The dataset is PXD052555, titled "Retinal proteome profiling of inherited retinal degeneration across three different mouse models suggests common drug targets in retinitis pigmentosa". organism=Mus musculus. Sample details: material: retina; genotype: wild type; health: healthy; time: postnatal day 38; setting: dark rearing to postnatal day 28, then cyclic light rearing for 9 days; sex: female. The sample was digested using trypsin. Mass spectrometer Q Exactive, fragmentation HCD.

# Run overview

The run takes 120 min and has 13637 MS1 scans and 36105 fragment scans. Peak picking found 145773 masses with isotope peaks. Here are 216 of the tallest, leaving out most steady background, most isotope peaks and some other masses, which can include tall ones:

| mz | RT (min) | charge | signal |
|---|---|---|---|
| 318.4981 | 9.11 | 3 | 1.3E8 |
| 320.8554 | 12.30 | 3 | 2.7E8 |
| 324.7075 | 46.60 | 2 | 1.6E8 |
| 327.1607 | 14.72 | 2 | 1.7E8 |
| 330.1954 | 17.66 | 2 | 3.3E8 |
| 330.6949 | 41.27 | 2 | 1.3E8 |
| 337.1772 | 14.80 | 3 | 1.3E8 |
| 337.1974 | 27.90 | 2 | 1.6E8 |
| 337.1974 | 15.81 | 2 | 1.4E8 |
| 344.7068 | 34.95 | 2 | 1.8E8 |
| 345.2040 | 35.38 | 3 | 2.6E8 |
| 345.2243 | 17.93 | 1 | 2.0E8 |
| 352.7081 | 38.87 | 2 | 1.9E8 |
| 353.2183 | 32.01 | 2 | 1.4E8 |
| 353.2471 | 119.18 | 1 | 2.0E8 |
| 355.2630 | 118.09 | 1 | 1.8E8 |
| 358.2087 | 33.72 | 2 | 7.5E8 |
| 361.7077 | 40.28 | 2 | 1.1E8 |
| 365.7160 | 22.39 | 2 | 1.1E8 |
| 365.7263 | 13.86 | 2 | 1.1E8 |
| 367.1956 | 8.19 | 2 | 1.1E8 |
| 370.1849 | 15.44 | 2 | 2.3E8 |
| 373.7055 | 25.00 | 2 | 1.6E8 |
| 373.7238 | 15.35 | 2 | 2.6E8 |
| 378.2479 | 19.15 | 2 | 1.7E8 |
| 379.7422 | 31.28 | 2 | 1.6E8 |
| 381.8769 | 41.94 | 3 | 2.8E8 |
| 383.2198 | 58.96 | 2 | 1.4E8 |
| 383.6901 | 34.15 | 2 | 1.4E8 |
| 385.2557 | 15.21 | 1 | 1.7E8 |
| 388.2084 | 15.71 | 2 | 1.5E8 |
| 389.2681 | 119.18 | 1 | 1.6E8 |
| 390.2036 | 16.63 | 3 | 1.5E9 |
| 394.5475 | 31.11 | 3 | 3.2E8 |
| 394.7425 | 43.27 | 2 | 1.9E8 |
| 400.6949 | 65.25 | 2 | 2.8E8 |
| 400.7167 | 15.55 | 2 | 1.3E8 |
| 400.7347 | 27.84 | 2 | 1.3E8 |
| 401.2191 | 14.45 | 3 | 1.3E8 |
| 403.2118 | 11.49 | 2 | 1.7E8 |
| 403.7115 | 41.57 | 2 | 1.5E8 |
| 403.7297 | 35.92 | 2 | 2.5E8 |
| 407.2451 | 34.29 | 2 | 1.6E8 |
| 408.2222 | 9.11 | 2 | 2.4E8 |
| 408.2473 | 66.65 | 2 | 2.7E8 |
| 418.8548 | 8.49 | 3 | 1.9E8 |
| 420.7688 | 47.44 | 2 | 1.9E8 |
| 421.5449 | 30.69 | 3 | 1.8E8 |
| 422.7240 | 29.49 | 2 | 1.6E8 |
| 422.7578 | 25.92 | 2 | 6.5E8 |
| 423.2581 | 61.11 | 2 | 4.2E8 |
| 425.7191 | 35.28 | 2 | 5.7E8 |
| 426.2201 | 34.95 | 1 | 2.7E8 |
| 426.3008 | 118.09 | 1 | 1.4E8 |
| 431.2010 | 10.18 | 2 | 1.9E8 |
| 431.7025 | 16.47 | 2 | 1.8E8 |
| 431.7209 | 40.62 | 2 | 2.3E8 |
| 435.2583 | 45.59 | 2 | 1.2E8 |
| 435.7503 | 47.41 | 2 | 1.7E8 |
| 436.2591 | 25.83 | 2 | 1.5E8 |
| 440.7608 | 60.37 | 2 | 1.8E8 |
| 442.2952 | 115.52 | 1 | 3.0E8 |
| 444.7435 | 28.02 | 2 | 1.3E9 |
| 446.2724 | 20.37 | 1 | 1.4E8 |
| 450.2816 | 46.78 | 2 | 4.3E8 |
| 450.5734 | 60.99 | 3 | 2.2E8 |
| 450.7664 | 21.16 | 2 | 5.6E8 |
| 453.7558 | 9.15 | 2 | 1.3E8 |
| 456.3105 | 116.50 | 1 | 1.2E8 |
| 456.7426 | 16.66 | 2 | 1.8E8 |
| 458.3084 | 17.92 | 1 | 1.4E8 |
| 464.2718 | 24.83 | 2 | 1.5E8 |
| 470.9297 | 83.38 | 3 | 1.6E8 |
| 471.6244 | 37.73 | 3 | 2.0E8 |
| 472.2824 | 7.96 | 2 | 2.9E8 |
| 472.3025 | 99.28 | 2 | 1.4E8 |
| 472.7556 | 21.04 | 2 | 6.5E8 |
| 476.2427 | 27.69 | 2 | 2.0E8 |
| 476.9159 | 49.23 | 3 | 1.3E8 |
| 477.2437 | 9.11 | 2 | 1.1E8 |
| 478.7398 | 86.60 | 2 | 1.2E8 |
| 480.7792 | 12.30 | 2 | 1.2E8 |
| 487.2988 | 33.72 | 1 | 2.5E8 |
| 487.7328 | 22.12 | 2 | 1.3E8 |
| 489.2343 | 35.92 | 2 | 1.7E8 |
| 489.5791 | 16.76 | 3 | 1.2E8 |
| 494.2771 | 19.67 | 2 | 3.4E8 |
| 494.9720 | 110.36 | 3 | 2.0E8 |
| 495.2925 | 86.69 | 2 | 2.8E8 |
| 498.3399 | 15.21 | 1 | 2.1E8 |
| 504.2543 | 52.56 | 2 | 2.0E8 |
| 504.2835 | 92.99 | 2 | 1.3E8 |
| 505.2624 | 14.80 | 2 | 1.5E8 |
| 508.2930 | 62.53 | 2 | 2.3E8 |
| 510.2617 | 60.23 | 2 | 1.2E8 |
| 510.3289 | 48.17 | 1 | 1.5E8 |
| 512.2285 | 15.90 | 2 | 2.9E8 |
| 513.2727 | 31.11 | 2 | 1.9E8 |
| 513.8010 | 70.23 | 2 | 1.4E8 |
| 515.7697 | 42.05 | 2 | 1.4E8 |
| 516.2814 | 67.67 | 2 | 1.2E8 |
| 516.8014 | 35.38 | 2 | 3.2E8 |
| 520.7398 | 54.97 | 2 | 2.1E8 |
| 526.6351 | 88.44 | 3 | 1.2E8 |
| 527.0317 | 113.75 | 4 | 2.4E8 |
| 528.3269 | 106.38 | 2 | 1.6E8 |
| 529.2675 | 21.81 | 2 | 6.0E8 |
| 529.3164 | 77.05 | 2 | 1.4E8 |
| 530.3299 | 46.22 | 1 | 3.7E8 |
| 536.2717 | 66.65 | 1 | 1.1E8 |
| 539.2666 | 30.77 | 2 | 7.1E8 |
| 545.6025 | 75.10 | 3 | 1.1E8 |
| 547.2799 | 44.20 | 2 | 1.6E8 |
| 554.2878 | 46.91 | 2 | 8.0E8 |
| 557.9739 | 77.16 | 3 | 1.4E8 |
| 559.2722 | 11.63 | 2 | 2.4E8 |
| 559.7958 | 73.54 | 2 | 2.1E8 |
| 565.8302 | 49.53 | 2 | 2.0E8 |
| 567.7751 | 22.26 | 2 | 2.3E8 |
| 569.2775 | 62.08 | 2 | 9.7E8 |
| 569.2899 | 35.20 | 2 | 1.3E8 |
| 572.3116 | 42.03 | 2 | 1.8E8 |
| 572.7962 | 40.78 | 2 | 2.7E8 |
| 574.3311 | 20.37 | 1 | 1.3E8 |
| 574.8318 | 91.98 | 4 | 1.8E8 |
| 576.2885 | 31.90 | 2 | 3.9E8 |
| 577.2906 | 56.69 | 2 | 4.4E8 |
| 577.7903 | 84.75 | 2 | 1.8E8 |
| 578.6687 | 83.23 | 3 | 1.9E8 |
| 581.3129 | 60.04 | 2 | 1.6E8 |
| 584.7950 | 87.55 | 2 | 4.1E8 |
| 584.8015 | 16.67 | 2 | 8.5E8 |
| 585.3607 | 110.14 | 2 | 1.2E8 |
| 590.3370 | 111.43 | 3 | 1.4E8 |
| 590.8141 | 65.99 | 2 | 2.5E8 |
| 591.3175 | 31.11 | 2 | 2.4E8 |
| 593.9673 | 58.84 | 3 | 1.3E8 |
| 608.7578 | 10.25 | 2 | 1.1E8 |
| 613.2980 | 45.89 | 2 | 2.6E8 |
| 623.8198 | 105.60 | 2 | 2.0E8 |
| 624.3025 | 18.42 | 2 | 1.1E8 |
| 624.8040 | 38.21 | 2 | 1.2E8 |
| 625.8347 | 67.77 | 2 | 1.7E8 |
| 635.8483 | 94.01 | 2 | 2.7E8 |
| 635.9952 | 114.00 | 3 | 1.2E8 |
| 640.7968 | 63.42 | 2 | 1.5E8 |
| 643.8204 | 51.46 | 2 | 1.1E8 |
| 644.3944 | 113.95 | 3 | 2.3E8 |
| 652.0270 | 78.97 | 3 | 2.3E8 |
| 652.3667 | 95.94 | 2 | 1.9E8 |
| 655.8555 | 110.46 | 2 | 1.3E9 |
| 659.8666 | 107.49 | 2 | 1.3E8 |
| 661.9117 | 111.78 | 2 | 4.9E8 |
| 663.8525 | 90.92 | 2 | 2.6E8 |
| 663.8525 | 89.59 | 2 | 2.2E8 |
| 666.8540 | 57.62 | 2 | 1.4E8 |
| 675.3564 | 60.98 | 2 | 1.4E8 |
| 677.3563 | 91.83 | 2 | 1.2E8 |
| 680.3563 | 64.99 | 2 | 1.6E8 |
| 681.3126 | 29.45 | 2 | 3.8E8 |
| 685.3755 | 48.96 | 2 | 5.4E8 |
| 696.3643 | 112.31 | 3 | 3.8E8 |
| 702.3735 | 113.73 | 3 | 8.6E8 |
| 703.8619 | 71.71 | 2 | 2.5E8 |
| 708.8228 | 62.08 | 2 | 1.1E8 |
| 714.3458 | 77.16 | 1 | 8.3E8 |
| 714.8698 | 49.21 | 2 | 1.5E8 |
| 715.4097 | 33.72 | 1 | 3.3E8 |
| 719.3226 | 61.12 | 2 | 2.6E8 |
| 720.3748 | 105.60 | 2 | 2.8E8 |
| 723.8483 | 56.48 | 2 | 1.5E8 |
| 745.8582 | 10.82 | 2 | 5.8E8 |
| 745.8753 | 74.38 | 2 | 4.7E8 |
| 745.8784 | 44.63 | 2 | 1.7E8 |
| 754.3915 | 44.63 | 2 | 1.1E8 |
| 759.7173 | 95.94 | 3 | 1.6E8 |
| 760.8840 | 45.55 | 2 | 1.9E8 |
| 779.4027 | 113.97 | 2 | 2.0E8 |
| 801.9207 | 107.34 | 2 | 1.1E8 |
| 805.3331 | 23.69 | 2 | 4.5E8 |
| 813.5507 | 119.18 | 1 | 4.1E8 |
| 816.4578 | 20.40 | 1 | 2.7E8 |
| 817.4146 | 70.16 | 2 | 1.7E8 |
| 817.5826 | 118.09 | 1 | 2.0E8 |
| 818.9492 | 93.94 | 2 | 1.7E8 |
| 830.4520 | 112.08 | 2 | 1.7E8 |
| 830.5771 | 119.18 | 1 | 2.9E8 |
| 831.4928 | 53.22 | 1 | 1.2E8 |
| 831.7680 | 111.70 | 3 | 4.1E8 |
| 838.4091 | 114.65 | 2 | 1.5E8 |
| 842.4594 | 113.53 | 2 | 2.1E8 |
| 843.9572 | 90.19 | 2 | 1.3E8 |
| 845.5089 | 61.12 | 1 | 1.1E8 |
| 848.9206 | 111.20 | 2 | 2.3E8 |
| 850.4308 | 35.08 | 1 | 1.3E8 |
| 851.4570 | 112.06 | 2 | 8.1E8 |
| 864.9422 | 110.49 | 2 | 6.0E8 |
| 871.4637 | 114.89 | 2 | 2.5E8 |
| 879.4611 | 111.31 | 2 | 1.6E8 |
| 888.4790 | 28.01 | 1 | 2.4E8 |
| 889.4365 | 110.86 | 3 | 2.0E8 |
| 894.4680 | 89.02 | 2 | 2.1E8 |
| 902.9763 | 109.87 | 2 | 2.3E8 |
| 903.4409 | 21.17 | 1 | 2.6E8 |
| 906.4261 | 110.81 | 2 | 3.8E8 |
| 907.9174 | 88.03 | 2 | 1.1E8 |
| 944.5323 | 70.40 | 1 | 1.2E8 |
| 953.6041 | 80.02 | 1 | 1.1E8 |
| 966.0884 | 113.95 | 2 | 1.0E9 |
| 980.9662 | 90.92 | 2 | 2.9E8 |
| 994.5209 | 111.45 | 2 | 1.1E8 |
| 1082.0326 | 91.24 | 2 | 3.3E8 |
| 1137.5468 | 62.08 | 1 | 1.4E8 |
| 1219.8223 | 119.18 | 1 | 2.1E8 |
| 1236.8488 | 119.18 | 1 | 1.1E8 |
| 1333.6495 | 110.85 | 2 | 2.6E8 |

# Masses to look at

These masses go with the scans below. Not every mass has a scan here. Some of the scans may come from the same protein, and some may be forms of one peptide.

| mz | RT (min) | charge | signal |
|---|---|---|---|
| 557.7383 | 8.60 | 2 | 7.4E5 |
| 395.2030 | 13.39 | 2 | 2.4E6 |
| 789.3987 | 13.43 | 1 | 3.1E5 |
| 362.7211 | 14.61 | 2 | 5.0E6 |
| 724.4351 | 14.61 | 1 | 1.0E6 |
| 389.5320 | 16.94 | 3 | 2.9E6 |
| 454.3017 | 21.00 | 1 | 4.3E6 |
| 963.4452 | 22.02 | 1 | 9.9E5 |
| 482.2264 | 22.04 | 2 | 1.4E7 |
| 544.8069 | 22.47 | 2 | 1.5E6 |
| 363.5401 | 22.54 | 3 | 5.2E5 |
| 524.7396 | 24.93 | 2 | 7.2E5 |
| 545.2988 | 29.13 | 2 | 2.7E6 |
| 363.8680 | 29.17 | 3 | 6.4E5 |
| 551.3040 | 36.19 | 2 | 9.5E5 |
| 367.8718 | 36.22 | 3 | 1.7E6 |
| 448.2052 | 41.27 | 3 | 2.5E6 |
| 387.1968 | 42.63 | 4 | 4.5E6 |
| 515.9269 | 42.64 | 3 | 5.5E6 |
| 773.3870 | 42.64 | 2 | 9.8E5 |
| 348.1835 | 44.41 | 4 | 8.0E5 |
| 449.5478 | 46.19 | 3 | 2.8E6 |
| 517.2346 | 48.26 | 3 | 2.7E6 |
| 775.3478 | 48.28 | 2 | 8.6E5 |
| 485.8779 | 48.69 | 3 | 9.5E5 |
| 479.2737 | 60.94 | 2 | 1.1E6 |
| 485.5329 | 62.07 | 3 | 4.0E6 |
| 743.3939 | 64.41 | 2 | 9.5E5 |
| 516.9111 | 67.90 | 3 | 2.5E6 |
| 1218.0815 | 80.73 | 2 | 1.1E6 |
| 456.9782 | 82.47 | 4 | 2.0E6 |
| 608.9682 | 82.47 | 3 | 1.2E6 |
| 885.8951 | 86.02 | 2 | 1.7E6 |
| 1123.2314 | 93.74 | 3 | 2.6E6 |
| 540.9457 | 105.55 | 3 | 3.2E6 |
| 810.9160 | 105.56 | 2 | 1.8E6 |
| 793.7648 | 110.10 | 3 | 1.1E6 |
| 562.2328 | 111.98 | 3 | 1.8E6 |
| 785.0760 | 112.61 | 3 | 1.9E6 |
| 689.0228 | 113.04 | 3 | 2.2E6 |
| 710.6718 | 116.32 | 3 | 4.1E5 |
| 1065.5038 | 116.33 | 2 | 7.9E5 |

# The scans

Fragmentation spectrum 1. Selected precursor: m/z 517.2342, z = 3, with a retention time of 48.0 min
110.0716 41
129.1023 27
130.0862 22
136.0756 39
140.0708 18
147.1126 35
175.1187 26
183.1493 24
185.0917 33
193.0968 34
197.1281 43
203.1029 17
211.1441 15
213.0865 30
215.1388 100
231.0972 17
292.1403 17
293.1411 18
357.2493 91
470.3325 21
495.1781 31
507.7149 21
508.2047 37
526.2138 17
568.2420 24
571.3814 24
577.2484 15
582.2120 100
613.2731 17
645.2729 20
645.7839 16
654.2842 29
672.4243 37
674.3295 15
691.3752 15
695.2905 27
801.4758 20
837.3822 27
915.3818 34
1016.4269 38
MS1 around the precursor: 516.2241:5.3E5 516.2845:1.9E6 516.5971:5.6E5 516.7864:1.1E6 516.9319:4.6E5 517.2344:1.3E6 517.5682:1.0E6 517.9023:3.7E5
Annotated peaks:
175.1187,y1 +R
495.1781,y3 +C(cam)C(cam)
582.2120,y4 +S
695.2905,y5 +L
915.3818,y7 +GY
1016.4269,y8 +T
577.2484,y9^2 +H
654.2842,y11^2 +PG
568.2420,y9-H2O^2
645.2729,y11-H2O^2
674.3295,b7-H2O
837.3822,b8-H2O
215.1388,a2
183.1493,LP-CO internal
211.1441,LP internal
292.1403,PGH internal
613.2731,PGHTGY internal
110.0716,immonium H
136.0756,immonium Y
Top hit: ELPGHTGYLSC(cam)C(cam)R
Assignment confidence: 0.99
From: Guanine nucleotide-binding protein G(I)/G(S)/G(T) subunit beta-2 (Gnb2, P62880) (or a close relative)
Likely also present: ETETTLPIK (2+, m/z 516.28): y1 147.1126, b2 231.0972, y3 357.2493, y4 470.3325, y5 571.3814, y6 672.4243, y7 801.4758

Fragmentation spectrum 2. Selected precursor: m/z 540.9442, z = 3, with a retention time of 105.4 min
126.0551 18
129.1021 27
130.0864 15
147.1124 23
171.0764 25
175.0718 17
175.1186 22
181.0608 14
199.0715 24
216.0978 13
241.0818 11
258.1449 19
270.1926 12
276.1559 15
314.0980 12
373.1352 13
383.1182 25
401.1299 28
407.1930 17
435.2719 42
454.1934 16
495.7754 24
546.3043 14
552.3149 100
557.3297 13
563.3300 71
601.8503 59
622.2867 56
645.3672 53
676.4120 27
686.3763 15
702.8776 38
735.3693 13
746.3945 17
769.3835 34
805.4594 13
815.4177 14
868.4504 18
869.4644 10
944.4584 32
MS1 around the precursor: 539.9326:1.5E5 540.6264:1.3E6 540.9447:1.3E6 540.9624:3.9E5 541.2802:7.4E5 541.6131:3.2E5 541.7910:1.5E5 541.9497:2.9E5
Annotated peaks:
147.1124,y1 +K
276.1559,y2 +E
407.1930,y3 +M
622.2867,y5 +SQ
735.3693,y6 +L
495.7754,y8^2 +RV
552.3149,y9^2 +L
601.8503,y10^2 +V
645.3672,y11^2 +S
702.8776,y12^2 +D
746.3945,y13^2 +S
129.1021,y1-H2O
130.0864,y1-NH3
258.1449,y2-H2O
199.0715,b2-H2O
314.0980,b3-H2O
401.1299,b4-H2O
769.3835,b7-H2O
868.4504,b8-H2O
216.0978,SQ internal
270.1926,LR internal
Top hit: ESDSVLRVLSQMEK
Assignment confidence: 0.90
From: Aspartate aminotransferase, cytoplasmic (Got1, P05201)
Likely also present: KVESLEEEIQFLR (3+, m/z 540.63): y1 175.1186, y3 435.2719, b5 557.3297, y4 563.3300, y5 676.4120, y6 805.4594, b7 815.4177, b8 944.4584

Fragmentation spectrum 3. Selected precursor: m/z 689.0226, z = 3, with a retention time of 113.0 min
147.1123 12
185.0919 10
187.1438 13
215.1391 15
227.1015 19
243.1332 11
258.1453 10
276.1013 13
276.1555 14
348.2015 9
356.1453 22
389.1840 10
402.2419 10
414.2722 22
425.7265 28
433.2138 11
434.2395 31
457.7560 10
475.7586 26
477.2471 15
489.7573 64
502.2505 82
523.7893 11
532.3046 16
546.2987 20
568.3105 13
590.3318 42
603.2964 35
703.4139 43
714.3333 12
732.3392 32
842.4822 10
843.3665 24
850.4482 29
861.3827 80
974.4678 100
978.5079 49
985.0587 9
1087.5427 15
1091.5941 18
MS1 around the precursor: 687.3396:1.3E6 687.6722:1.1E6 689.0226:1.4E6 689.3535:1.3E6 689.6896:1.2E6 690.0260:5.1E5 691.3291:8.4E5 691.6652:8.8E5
Annotated peaks:
147.1123,y1 +K
276.1555,y2 +E
502.2505,y4 +PE
603.2964,y5 +T
732.3392,y6 +E
861.3827,y7 +E
974.4678,y8 +L
1087.5427,y9 +L
348.2015,b3 +PLH
477.2471,b4 +E
590.3318,b5 +L
703.4139,b6 +I
850.4482,b7 +M(ox)
425.7265,b7^2
978.5079,b8 +Q
489.7573,b8^2
1091.5941,b9 +L
546.2987,b9^2
258.1453,y2-H2O
714.3333,y6-H2O
843.3665,y7-H2O
215.1391,EL-CO internal
227.1015,PE internal
243.1332,EL internal
276.1013,M(ox)Q internal
356.1453,PEE internal
389.1840,IM(ox)Q internal
Top hit: PLHELIM(ox)QLLEETPEEK
Assignment confidence: 0.99
From: Platelet-activating factor acetylhydrolase IB subunit alpha2 (Pafah1b2, Q61206)

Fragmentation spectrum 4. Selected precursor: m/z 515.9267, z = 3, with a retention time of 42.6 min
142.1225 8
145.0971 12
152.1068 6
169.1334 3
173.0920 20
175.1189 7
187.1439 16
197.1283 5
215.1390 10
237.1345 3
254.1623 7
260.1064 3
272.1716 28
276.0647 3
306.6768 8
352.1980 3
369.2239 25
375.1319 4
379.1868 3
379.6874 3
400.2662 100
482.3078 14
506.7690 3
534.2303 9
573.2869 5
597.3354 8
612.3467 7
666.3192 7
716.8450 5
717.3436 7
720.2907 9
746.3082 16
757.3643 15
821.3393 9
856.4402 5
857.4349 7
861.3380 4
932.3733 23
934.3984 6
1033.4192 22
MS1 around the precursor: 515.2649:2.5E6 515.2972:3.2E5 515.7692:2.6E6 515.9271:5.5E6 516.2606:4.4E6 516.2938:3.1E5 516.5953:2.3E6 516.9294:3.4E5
Annotated peaks:
400.2662,y3 +PRK
612.3467,y5 +PD
306.6768,y5^2
573.2869,y9^2
666.3192,y11^2 +AD
716.8450,y12^2 +T
215.1390,b2 +LT
197.1283,b2-H2O
187.1439,a2
534.2303,DFRD internal
717.3436,y12^2 isotope
Top hit: LTADFRDDPDPRK
Assignment confidence: 0.90
From: Aspartate aminotransferase, cytoplasmic (Got1, P05201)

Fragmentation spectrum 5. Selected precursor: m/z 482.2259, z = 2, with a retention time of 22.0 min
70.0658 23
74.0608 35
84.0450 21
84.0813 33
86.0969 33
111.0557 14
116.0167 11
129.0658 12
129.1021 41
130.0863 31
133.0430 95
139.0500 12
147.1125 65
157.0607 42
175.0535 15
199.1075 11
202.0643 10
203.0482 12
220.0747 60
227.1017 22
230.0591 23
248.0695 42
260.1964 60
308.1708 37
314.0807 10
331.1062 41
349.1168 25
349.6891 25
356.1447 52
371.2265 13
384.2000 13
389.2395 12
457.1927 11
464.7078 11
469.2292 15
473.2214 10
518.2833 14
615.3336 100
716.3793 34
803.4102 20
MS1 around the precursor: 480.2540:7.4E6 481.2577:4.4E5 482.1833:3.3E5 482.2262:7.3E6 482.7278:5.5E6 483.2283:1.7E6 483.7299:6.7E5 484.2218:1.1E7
Annotated peaks:
147.1125,y1 +K
260.1964,y2 +I
389.2395,y3 +E
518.2833,y4 +E
615.3336,y5 +P
308.1708,y5^2
716.3793,y6 +T
803.4102,y7 +S
248.0695,b2 +C(cam)S
349.1168,b3 +T
129.1021,y1-H2O
130.0863,y1-NH3
371.2265,y3-H2O
349.6891,y6-H2O^2
230.0591,b2-H2O
331.1062,b3-H2O
133.0430,a1
220.0747,a2
473.2214,parent-H2O^2
199.1075,TP internal
227.1017,PE internal
356.1447,PEE internal
457.1927,TPEE internal
469.2292,PEEI internal
70.0658,immonium P
74.0608,immonium T
84.0450,immonium E-H2O
84.0813,immonium K-NH3
86.0969,immonium L/I
Top hit: C(cam)STPEEIK
Assignment confidence: 0.99
From: Destrin (Dstn, Q9R0P5)

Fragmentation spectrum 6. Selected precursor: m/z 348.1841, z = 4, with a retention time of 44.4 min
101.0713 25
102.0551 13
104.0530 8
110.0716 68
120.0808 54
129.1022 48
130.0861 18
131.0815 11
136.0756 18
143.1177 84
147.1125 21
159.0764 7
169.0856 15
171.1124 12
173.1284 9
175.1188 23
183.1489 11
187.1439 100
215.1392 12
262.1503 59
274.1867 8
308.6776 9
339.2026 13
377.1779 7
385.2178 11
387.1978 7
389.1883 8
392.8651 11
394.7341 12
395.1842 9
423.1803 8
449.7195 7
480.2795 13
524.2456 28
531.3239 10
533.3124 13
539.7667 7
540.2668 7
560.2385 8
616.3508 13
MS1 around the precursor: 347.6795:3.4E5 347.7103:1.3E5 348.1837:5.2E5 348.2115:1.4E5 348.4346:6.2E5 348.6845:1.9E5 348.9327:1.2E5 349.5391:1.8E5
Annotated peaks:
147.1125,y1 +K
616.3508,y5
308.6776,y5^2
539.7667,y9^2
215.1392,b2 +TL
129.1022,y1-H2O
130.0861,y1-NH3
389.1883,y3-NH3
187.1439,a2
339.2026,PIQ internal
423.1803,PGMH internal
560.2385,PGMHH internal
101.0713,immonium Q
104.0530,immonium M
110.0716,immonium H
540.2668,y9^2 isotope
Top hit: TLPGMHHPIQMK
Assignment confidence: 0.75
From: CUGBP Elav-like family member 2 (Celf2, Q9Z0H4), if the peptide is right

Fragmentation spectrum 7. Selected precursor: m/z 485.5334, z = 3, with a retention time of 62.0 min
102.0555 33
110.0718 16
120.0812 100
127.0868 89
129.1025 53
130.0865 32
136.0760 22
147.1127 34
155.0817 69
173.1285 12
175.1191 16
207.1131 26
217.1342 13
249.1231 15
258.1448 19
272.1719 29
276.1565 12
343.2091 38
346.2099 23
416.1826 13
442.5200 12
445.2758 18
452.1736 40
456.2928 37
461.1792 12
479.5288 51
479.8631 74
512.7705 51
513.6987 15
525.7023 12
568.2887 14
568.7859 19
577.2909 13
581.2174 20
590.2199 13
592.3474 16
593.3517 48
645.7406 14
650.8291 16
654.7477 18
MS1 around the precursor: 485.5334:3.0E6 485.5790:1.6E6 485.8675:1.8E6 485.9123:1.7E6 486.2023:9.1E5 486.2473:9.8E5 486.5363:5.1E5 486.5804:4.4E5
Annotated peaks:
147.1127,y1 +K
276.1565,y2 +E
513.6987,y8^2
442.5200,y11^3 +GLE
129.1025,y1-H2O
130.0865,y1-NH3
258.1448,y2-H2O
102.0555,a1
479.5288,parent-H2O^3
479.8631,parent-NH3^3
Top hit: EGLELPEDEEEK with a calcium ion in place of two protons (+37.947 Da) (unlocalised)
Assignment confidence: 0.40
From: Heat shock protein HSP 90-alpha (Hsp90aa1, P07901) (or a close relative), if the peptide is right

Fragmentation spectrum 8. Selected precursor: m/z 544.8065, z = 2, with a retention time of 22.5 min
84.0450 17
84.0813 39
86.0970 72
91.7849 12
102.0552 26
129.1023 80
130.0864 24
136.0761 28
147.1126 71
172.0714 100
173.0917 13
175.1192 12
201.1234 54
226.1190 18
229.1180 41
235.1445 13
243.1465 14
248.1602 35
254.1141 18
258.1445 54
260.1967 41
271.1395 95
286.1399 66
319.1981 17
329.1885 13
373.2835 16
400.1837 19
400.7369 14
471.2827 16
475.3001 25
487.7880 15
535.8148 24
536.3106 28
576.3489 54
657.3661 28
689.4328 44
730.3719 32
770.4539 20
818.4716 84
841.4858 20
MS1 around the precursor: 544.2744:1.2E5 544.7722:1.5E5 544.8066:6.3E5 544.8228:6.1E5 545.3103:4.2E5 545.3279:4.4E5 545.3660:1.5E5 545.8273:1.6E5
Annotated peaks:
147.1126,y1 +K
475.3001,y4 +ATR
576.3489,y5 +T
689.4328,y6 +L
818.4716,y7 +E
487.7880,y9^2 +GV
172.0714,b2 +NG
271.1395,b3 +V
400.1837,b4 +E
129.1023,y1-H2O
130.0864,y1-NH3
400.7369,y7-H2O^2
254.1141,b3-NH3
243.1465,a3
173.0917,TA internal
201.1234,VE-CO internal
229.1180,VE internal
286.1399,GVE internal
84.0450,immonium E-H2O
84.0813,immonium K-NH3
86.0970,immonium L/I
102.0552,immonium E
Top hit: NGVELTATRK
Assignment confidence: 0.99
From: Neuroplastin (Nptn, P97300)
Likely also present: RTAAVSAIATK (2+, m/z 544.83): y2 248.1602, y3 319.1981, b7 657.3661, b8 770.4539, b9 841.4858

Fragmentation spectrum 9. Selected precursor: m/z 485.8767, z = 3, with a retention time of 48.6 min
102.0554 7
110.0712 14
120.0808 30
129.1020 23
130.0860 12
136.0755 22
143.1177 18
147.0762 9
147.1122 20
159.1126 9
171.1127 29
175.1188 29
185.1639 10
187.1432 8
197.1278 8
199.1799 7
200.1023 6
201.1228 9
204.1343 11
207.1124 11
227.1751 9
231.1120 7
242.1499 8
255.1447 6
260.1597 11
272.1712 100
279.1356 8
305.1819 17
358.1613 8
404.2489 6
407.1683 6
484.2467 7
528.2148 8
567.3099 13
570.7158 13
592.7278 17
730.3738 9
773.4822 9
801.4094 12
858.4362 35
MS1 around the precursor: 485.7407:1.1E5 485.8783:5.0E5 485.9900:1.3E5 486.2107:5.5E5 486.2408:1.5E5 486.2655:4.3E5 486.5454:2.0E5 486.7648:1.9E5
Annotated peaks:
175.1188,y1 +R
272.1712,y2 +P
484.2467,y4 +PD
528.2148,y8^2
592.7278,b10^2
255.1447,y2-NH3
197.1278,b2-H2O
187.1432,a2
120.0808,immonium F
Top hit: LTADFRDDPDPR with a calcium ion in place of two protons (+37.947 Da); the site is not settled
Assignment confidence: 0.40
From: Aspartate aminotransferase, cytoplasmic (Got1, P05201), if the peptide is right

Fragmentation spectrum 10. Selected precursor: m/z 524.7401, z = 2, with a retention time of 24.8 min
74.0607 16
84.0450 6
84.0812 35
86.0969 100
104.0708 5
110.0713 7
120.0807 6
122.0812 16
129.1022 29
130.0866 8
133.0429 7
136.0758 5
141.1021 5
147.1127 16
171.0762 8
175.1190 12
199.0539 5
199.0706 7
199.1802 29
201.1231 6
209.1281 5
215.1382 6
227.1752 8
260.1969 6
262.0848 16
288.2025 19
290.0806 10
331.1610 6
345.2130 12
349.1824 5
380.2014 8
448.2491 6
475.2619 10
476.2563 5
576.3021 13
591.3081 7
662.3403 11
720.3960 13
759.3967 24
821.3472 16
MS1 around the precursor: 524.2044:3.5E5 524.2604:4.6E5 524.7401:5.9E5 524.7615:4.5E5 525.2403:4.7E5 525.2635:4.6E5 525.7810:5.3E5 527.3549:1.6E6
Annotated peaks:
175.1190,y1 +R
288.2025,y2 +L
591.3081,y5 +STD
662.3403,y6 +A
759.3967,y7 +P
380.2014,y7^2
290.0806,b2 +C(cam)E
133.0429,a1
262.0848,a2
74.0607,immonium T
84.0450,immonium E-H2O
86.0969,immonium L/I
Top hit: C(cam)EPASTDLR
Assignment confidence: 0.99
From: SH3-containing GRB2-like protein 3-interacting protein 1 (Sgip1, Q8VD37)

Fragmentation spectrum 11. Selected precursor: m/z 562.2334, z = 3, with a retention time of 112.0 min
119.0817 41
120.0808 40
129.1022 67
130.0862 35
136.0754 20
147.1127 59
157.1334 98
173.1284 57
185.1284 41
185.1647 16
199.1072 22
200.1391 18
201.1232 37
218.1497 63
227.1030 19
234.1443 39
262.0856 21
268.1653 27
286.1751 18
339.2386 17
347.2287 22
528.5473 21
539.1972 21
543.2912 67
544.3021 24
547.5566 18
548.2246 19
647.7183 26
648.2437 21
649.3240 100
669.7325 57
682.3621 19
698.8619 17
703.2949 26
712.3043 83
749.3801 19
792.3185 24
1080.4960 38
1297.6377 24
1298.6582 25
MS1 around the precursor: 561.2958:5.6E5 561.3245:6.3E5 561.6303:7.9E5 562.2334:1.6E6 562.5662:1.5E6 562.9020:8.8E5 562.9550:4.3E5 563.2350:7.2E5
Annotated peaks:
147.1127,y1 +K
234.1443,y2 +S
347.2287,y3 +I
712.3043,y13^2
792.3185,y14^2 +C(cam)
528.5473,y14^3
262.0856,b2 +TC(cam)
129.1022,y1-H2O
130.0862,y1-NH3
703.2949,y13-H2O^2
120.0808,immonium F
Top hit: TC(cam)GFDFSGALEDISK and a calcium ion in place of two protons (+37.947 Da), position not fixed by the fragments
Assignment confidence: 0.40
From: Aspartate aminotransferase, mitochondrial (Got2, P05202), if the peptide is right

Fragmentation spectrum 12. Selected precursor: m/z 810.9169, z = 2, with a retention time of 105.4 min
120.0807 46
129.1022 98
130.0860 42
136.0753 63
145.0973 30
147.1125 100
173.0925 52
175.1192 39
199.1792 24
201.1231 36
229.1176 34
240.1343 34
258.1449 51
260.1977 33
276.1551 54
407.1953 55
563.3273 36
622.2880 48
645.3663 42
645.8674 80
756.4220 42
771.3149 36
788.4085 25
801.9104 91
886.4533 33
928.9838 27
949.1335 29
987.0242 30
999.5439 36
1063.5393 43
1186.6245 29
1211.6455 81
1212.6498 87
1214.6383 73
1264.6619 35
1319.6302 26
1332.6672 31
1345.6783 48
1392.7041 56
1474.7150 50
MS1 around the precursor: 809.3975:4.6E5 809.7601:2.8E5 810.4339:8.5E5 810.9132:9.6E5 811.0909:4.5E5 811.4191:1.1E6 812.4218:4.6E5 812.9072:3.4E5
The same neutral mass as scan 2, at another charge and at about the same time. Shared peaks include scan 2's y1, y2, y3, y5 and y11^2.
Annotated peaks:
147.1125,y1 +K
276.1551,y2 +E
407.1953,y3 +M
622.2880,y5 +SQ
645.3663,y11^2
886.4533,b8
999.5439,b9 +L
1214.6383,b11 +SQ
1345.6783,b12 +M
1474.7150,b13 +E
129.1022,y1-H2O
130.0860,y1-NH3
258.1449,y2-H2O
801.9104,parent-H2O^2
Top hit: ESDSVLRVLSQMEK
Assignment confidence: 0.90
From: Aspartate aminotransferase, cytoplasmic (Got1, P05201)

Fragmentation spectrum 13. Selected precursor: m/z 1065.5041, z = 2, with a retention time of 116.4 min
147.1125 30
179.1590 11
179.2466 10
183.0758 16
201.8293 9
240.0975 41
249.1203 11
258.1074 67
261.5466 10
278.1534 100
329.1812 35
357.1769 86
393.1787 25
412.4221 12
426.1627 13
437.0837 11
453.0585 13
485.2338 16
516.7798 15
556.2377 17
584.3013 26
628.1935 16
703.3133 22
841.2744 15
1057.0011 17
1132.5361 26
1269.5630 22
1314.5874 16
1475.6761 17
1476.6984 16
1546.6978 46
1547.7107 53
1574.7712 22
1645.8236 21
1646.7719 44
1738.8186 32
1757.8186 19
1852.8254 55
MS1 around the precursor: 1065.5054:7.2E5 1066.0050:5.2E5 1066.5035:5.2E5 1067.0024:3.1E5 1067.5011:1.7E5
Annotated peaks:
147.1125,y1 +K
278.1534,y2 +M
393.1787,y3 +D
556.2377,y4 +Y
703.3133,y5 +F
1132.5361,y8 +C(cam)RI
1475.6761,y11 +DEV
1546.6978,y12 +A
258.1074,b3 +(ac)-ASG
357.1769,b4 +V
485.2338,b5 +Q
584.3013,b6 +V
1314.5874,b12
1574.7712,b14 +IF
1852.8254,b16 +YD
183.0758,b2-H2O
240.0975,b3-H2O
329.1812,a4
1057.0011,parent-NH3^2
426.1627,FYD internal
1547.7107,y12 isotope
Top hit: (ac)-ASGVQVADEVC(cam)RIFYDMK
Assignment confidence: 0.99
From: Destrin (Dstn, Q9R0P5)

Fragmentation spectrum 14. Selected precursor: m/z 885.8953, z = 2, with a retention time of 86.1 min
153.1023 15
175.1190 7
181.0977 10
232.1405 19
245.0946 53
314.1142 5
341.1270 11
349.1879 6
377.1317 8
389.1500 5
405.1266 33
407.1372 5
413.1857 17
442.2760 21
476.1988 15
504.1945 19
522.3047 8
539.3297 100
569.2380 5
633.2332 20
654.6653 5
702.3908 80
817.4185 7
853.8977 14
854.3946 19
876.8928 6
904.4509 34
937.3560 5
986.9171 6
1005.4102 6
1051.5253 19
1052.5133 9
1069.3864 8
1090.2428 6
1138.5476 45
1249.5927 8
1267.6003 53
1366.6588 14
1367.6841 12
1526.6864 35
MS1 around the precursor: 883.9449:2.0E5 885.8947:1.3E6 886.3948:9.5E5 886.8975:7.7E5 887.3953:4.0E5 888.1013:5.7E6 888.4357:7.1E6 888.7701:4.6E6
Annotated peaks: none
Top hit: unidentified

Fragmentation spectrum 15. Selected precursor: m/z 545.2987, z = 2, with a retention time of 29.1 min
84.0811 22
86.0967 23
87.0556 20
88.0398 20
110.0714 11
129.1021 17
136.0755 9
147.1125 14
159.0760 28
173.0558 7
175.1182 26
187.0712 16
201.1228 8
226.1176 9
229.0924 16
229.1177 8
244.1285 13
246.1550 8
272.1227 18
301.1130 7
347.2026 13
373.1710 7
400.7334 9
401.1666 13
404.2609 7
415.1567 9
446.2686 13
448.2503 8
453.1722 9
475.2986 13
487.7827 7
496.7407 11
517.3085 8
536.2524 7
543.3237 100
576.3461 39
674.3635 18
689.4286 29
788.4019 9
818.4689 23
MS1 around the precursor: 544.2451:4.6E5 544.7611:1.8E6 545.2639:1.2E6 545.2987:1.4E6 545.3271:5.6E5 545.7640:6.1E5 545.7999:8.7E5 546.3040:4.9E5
Against scan 8, the neutral mass is about 0.98 Da heavier. Shared peaks include that scan's y1, y4, y5, y6, y7 and y9^2. Shifted by that mass: scan 8's b2 to 173.0558, b3 to 272.1227, b4 to 401.1666.
Annotated peaks:
147.1125,y1 +K
404.2609,y3 +TR
475.2986,y4 +A
576.3461,y5 +T
689.4286,y6 +L
818.4689,y7 +E
487.7827,y9^2 +GV
173.0558,b2 +N(deam)G
272.1227,b3 +V
401.1666,b4 +E
129.1021,y1-H2O
400.7334,y7-H2O^2
88.0398,a1
244.1285,a3
373.1710,a4
84.0811,immonium K-NH3
86.0967,immonium L/I
Top hit: N(deam)GVELTATRK
Assignment confidence: 0.99
From: Neuroplastin (Nptn, P97300)

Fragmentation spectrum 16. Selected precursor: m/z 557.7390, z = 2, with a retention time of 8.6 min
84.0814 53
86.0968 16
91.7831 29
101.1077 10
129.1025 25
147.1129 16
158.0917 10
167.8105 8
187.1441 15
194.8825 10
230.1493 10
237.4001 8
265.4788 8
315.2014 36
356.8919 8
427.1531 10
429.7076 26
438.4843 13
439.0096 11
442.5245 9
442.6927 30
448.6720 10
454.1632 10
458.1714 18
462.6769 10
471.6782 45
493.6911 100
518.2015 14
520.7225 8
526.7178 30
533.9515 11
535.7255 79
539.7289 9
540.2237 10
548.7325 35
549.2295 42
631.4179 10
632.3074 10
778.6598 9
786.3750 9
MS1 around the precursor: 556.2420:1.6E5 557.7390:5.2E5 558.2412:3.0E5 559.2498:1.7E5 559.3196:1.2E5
Annotated peaks: none
Top hit: unknown

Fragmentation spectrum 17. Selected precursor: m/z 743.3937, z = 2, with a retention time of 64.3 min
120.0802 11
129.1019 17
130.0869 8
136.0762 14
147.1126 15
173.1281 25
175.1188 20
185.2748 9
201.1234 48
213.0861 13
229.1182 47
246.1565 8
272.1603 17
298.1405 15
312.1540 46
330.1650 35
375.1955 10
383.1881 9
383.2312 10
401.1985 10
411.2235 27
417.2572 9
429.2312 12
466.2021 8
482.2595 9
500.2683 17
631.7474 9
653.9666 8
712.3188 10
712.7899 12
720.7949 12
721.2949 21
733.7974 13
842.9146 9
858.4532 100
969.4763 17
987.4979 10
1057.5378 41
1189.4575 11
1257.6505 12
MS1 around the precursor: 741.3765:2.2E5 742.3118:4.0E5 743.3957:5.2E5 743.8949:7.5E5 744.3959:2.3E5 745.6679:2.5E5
Annotated peaks:
147.1126,y1 +K
858.4532,y8
1057.5378,y10 +AQ
1257.6505,y12 +TV
229.1182,b2 +VE
330.1650,b3 +T
429.2312,b4 +V
500.2683,b5 +A
129.1019,y1-H2O
130.0869,y1-NH3
969.4763,y9-NH3
312.1540,b3-H2O
411.2235,b4-H2O
482.2595,b5-H2O
201.1234,a2
272.1603,TVA internal
298.1405,PAE internal
401.1985,ETVA internal
Top hit: VETVAQPAESLVDK
Assignment confidence: 0.90
From: SR-related CTD-associated factor 11 (Scaf11, E9PZM7)

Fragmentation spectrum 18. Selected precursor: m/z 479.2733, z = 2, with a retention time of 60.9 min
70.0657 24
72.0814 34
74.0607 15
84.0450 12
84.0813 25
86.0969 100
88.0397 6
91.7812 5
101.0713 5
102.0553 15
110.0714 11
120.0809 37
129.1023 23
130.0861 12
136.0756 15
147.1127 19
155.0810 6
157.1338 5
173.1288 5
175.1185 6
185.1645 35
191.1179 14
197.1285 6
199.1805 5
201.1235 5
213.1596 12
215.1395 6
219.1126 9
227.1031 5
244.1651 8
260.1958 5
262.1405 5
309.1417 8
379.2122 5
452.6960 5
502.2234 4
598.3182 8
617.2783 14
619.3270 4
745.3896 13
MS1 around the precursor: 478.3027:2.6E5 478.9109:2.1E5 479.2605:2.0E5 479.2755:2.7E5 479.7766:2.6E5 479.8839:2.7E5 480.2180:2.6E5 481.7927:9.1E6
Annotated peaks:
147.1127,y1 +K
244.1651,y2 +P
598.3182,y6
745.3896,y7 +F
213.1596,b2 +VL
129.1023,y1-H2O
130.0861,y1-NH3
185.1645,a2
155.0810,GP internal
227.1031,PE internal
70.0657,immonium P
72.0814,immonium V
84.0450,immonium E-H2O
84.0813,immonium K-NH3
86.0969,immonium L/I
102.0553,immonium E
120.0809,immonium F
Top hit: VLFGPEAPK
Assignment confidence: 0.99
From: SWI/SNF-related matrix-associated actin-dependent regulator of chromatin subfamily A member 2 (Smarca2, Q6DIC0)

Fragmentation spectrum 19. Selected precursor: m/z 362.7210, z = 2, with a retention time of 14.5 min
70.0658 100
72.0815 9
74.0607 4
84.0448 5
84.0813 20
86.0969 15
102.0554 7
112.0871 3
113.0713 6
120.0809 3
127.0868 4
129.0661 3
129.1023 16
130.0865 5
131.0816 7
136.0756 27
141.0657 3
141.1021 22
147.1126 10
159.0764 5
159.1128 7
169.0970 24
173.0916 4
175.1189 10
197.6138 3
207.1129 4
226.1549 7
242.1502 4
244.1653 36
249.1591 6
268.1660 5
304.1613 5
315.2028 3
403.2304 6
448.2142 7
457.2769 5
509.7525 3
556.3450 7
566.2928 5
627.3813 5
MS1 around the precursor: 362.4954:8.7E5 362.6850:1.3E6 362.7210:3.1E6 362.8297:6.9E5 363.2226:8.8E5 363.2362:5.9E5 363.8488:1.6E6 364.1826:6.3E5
Annotated peaks:
147.1126,y1 +K
244.1653,y2 +P
315.2028,y3 +A
457.2769,y5 +AA
556.3450,y6 +V
627.3813,y7 +A
169.0970,b2 +PA
268.1660,b3 +V
129.1023,y1-H2O
130.0865,y1-NH3
226.1549,y2-H2O
141.1021,a2
242.1502,AVA internal
70.0658,immonium P
72.0815,immonium V
84.0813,immonium K-NH3
Top hit: PAVAAAPK
Assignment confidence: 0.90

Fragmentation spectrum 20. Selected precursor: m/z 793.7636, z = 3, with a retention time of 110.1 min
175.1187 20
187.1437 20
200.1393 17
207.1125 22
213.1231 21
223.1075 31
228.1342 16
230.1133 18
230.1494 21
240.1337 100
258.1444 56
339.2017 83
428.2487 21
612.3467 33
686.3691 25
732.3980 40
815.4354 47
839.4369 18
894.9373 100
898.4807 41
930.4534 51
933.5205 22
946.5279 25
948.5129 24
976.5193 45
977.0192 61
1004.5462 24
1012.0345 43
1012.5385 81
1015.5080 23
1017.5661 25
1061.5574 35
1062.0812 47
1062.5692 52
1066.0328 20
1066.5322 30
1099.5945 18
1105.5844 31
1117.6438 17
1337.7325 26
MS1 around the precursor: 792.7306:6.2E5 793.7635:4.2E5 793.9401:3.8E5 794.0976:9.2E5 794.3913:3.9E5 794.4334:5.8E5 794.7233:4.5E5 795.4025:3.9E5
Annotated peaks:
612.3467,y5
933.5205,y8 +HAI
1004.5462,y9 +A
1117.6438,y10 +L
1337.7325,y12 +GY
898.4807,y17^2
976.5193,y19^2 +GV
1012.0345,y20^2 +A
1061.5574,y21^2 +V
258.1444,b2 +(cam)-IS
428.2487,b4 +VA
839.4369,y16-NH3^2
240.1337,b2-H2O
339.2017,b3-H2O
230.1494,a2
200.1393,QV-CO internal
228.1342,QV internal
977.0192,y19^2 isotope
1012.5385,y20^2 isotope
Top hit: (cam)-ISVAGVTSGNVGYLAHAIHQVTK
Assignment confidence: 0.35
From: Aspartate aminotransferase, mitochondrial (Got2, P05202), if the peptide is right

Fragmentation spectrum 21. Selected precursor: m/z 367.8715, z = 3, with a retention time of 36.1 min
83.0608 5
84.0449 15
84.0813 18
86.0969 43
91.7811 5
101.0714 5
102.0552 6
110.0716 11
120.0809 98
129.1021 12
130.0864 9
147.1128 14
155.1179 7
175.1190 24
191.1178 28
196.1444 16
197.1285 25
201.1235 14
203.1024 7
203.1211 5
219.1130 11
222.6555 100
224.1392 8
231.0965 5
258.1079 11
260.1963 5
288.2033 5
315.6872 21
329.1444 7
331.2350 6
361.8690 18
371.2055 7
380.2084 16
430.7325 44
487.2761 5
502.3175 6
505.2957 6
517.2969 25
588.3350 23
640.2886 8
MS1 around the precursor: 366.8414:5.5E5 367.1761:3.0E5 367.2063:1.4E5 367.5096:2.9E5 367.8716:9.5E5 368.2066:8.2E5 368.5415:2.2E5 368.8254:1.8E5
Annotated peaks:
175.1190,y1 +R
222.6555,y3^2 +LR
315.6872,y5^2 +AD
380.2084,y6^2 +E
430.7325,y7^2 +T
487.2761,y8^2 +L
371.2055,y6-H2O^2
224.1392,b2-H2O
640.2886,b6-H2O
101.0714,a1
361.8690,parent-H2O^3
203.1024,TE-CO internal
231.0965,TE internal
84.0449,immonium E-H2O
86.0969,immonium L/I
102.0552,immonium E
Top hit: QLTEADLRR
Assignment confidence: 0.99
From: MAGUK p55 subfamily member 2 (Mpp2, Q9WV34)

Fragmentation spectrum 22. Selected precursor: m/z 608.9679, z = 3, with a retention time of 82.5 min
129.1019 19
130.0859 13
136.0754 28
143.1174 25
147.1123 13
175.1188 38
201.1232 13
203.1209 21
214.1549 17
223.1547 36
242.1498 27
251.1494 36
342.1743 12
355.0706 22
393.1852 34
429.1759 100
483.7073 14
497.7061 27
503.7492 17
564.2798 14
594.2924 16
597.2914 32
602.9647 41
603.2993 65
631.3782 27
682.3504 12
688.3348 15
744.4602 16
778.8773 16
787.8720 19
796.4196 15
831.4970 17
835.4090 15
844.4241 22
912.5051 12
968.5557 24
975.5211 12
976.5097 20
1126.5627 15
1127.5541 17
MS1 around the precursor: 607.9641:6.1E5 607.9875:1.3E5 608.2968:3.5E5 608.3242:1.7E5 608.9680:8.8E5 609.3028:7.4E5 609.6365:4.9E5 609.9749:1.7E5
Annotated peaks:
175.1188,y1 +R
631.3782,y5
744.4602,y6 +I
831.4970,y7 +S
968.5557,y8 +H
787.8720,y13^2
844.4241,y14^2 +L
251.1494,b2 +HL
429.1759,b7^2
497.7061,b8^2 +H
778.8773,y13-H2O^2
835.4090,y14-H2O^2
223.1547,a2
602.9647,parent-H2O^3
603.2993,parent-NH3^3
201.1232,SI internal
Top hit: HLEINPDHSIIETLR, carrying a calcium ion in place of two protons (+37.947 Da) at an undetermined site
Assignment confidence: 0.90
From: Heat shock protein HSP 90-alpha (Hsp90aa1, P07901)

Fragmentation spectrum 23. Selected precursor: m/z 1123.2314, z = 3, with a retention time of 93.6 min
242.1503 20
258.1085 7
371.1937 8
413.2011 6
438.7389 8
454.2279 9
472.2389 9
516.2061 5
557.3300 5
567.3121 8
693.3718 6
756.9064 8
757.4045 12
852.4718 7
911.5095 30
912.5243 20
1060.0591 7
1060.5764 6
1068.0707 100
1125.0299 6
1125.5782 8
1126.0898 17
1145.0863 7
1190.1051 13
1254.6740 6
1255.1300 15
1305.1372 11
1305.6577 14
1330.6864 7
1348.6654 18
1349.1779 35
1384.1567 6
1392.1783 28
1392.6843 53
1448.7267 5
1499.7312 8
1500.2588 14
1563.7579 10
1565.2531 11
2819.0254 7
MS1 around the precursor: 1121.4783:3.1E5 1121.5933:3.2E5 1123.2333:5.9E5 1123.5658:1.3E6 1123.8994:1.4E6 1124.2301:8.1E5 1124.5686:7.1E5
Annotated peaks:
852.4718,y7
756.9064,y12^2
911.5095,y15^2 +PLV
1068.0707,y18^2 +PSE
1125.5782,y19^2 +D
1190.1051,y20^2 +E
1305.1372,y22^2 +TE
1348.6654,y23^2 +S
1392.1783,y24^2 +S
1448.7267,y25^2 +L
1563.7579,y27^2 +ET
242.1503,b2 +LQ
371.1937,b3 +E
472.2389,b4 +T
454.2279,b4-H2O
567.3121,b5-H2O
258.1085,QE internal
757.4045,y12^2 isotope
1126.0898,y19^2 isotope
1349.1779,y23^2 isotope
1392.6843,y24^2 isotope
Top hit: LQETLSSTEEDPSEPLVQNYRVPQPLNQR
Assignment confidence: 0.90
From: Carbonic anhydrase 14 (Ca14, Q9WVT6)

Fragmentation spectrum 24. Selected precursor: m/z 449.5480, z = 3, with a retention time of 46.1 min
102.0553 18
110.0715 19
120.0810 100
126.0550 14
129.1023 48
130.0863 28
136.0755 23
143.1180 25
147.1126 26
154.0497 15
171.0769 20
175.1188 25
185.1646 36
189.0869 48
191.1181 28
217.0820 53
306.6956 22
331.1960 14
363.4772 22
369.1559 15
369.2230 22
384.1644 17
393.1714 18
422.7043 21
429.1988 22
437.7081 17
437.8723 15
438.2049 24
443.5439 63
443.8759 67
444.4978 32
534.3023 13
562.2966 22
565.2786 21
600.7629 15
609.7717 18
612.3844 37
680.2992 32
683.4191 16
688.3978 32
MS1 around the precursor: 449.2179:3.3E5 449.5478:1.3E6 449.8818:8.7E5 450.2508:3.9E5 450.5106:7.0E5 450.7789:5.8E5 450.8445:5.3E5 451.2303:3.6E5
Annotated peaks: none
Top hit: not identified

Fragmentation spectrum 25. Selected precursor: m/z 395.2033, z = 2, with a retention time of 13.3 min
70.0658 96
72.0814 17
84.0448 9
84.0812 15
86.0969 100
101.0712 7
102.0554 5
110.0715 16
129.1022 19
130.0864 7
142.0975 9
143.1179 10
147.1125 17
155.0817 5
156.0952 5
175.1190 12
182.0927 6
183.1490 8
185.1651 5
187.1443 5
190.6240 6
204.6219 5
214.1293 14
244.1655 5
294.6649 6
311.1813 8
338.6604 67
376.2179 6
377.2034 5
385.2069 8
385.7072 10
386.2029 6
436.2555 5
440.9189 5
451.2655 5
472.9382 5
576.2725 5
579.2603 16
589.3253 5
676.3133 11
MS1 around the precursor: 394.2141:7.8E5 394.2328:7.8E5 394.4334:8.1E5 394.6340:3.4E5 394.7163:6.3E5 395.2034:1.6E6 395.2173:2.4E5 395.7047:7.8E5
Annotated peaks:
147.1125,y1 +K
377.2034,y3 +TE
579.2603,y5 +SD
676.3133,y6 +P
338.6604,y6^2
129.1022,y1-H2O
130.0864,y1-NH3
183.1490,a2
70.0658,immonium P
84.0448,immonium E-H2O
84.0812,immonium K-NH3
86.0969,immonium L/I
102.0554,immonium E
Top hit: LPSDTEK
Assignment confidence: 0.98
From: Reticulon-4 (Rtn4, Q99P72)

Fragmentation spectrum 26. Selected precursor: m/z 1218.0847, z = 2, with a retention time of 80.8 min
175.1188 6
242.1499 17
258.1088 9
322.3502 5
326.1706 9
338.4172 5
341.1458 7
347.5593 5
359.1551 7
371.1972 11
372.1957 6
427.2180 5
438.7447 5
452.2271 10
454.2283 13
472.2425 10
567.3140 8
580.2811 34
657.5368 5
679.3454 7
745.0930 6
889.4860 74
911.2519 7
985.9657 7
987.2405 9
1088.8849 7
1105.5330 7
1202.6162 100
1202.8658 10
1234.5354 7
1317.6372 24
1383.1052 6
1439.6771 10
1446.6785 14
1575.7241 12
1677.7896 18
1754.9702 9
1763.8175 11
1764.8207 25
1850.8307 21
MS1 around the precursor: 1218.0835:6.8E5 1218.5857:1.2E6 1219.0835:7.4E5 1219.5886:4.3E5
Compared with scan 23, the neutral mass is about 932.52 Da lighter. Recurring here: that scan's b2, b3 and b4.
Annotated peaks:
175.1188,y1 +R
452.2271,y3 +NY
580.2811,y4 +Q
679.3454,y5 +V
889.4860,y7 +PL
1202.6162,y10 +PSE
1317.6372,y11 +D
1446.6785,y12 +E
1575.7241,y13 +E
1763.8175,y15 +ST
1850.8307,y16 +S
242.1499,b2 +LQ
371.1972,b3 +E
472.2425,b4 +T
454.2283,b4-H2O
567.3140,b5-H2O
258.1088,QE internal
341.1458,QET-H2O internal
359.1551,QET internal
427.2180,SEPL internal
Top hit: LQETLSSTEEDPSEPLVQNYR
Assignment confidence: 0.99
From: Carbonic anhydrase 14 (Ca14, Q9WVT6)

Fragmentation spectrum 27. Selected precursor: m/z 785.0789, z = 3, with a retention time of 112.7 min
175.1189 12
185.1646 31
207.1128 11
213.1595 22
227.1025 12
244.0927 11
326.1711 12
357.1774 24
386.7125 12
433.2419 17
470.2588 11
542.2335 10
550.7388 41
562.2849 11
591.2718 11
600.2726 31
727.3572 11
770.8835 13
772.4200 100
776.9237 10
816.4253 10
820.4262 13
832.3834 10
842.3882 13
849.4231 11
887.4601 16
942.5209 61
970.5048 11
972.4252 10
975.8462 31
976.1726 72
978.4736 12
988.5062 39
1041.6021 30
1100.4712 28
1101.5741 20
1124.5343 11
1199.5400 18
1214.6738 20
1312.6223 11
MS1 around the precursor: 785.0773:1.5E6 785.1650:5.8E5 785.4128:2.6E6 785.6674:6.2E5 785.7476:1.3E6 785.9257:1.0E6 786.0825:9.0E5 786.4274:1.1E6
Annotated peaks:
433.2419,y4
562.2849,y5 +E
772.4200,y7 +PL
386.7125,y7^2
942.5209,y9 +GI
1041.6021,y10 +V
972.4252,b8
1100.4712,b9 +Q
550.7388,b9^2
1199.5400,b10 +V
600.2726,b10^2
1312.6223,b11 +L
542.2335,b9-NH3^2
591.2718,b10-H2O^2
887.4601,b16-H2O^2
185.1646,VL-CO internal
213.1595,VL internal
Top hit: EEDWRNAAQVLVGIPLETGQK
Assignment confidence: 0.90
From: COP9 signalosome complex subunit 4 (Cops4, O88544)

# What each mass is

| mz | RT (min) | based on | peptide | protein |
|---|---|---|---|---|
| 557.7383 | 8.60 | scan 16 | no label | - |
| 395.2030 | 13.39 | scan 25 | LPSDTEK | Rtn4 |
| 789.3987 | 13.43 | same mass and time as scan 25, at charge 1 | LPSDTEK | Rtn4 |
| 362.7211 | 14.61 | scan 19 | PAVAAAPK | - |
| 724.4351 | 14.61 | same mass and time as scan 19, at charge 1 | PAVAAAPK | - |
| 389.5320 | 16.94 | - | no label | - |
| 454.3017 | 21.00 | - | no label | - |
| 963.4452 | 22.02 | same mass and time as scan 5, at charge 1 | C(cam)STPEEIK | Dstn |
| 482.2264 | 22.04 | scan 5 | C(cam)STPEEIK | Dstn |
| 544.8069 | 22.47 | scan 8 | NGVELTATRK | Nptn |
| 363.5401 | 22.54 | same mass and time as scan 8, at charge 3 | NGVELTATRK | Nptn |
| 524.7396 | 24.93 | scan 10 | C(cam)EPASTDLR | Sgip1 |
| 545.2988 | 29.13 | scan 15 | N(deam)GVELTATRK | Nptn |
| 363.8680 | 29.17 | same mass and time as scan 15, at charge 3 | N(deam)GVELTATRK | Nptn |
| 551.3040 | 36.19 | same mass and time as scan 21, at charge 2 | QLTEADLRR | Mpp2 |
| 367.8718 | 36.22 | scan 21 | QLTEADLRR | Mpp2 |
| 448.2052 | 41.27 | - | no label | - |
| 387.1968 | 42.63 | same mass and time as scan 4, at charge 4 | LTADFRDDPDPRK | Got1 |
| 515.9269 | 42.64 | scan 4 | LTADFRDDPDPRK | Got1 |
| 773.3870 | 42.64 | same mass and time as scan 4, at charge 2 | LTADFRDDPDPRK | Got1 |
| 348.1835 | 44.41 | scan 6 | TLPGMHHPIQMK (uncertain) | Celf2, if the peptide is right |
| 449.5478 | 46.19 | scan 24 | no label | - |
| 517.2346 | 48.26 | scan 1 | ELPGHTGYLSC(cam)C(cam)R | Gnb2 (or a close relative) |
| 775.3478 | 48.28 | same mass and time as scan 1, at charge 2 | ELPGHTGYLSC(cam)C(cam)R | Gnb2 (or a close relative) |
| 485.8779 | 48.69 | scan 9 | LTADFRDDPDPR plus a calcium ion in place of two protons (+37.947 Da), site not determined (only a guess) | Got1, if the peptide is right |
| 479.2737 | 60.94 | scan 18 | VLFGPEAPK | Smarca2 |
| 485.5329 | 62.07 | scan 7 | EGLELPEDEEEK with a calcium ion in place of two protons (+37.947 Da); the site is not settled (only a guess) | Hsp90aa1 (or a close relative), if the peptide is right |
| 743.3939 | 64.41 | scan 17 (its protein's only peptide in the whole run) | VETVAQPAESLVDK | Scaf11 (rests on one peptide) |
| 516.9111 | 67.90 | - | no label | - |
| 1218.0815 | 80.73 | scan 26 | LQETLSSTEEDPSEPLVQNYR | Ca14 |
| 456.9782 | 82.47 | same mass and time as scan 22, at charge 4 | HLEINPDHSIIETLR, carrying a calcium ion in place of two protons (+37.947 Da) at an undetermined site | Hsp90aa1 |
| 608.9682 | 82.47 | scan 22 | HLEINPDHSIIETLR plus a calcium ion in place of two protons (+37.947 Da), site not determined | Hsp90aa1 |
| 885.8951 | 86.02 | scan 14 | no label | - |
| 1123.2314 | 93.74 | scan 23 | LQETLSSTEEDPSEPLVQNYRVPQPLNQR | Ca14 |
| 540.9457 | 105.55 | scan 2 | ESDSVLRVLSQMEK | Got1 |
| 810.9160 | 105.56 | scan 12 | ESDSVLRVLSQMEK | Got1 |
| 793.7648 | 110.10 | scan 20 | (cam)-ISVAGVTSGNVGYLAHAIHQVTK (only a guess) | Got2, if the peptide is right |
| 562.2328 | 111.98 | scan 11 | TC(cam)GFDFSGALEDISK and a calcium ion in place of two protons (+37.947 Da), position not fixed by the fragments (only a guess) | Got2, if the peptide is right |
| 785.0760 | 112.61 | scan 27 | EEDWRNAAQVLVGIPLETGQK | Cops4 |
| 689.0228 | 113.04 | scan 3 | PLHELIM(ox)QLLEETPEEK | Pafah1b2 |
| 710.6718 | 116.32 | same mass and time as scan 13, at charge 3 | (ac)-ASGVQVADEVC(cam)RIFYDMK | Dstn |
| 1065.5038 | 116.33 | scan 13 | (ac)-ASGVQVADEVC(cam)RIFYDMK | Dstn |

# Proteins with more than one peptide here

- Scans 2, 4 and 12: 2 peptides of Aspartate aminotransferase, cytoplasmic (Got1, P05201). These scans cover residues 21-33 and 277-290 of its 413 residues. Scan 9 may belong here too.
- Scans 5 and 13: 2 peptides of Destrin (Dstn, Q9R0P5). These scans cover residues 2-19 and 23-30 of its 165 residues.
- Scans 23 and 26: 2 peptides of Carbonic anhydrase 14 (Ca14, Q9WVT6). These scans cover residues 244-272 of its 337 residues.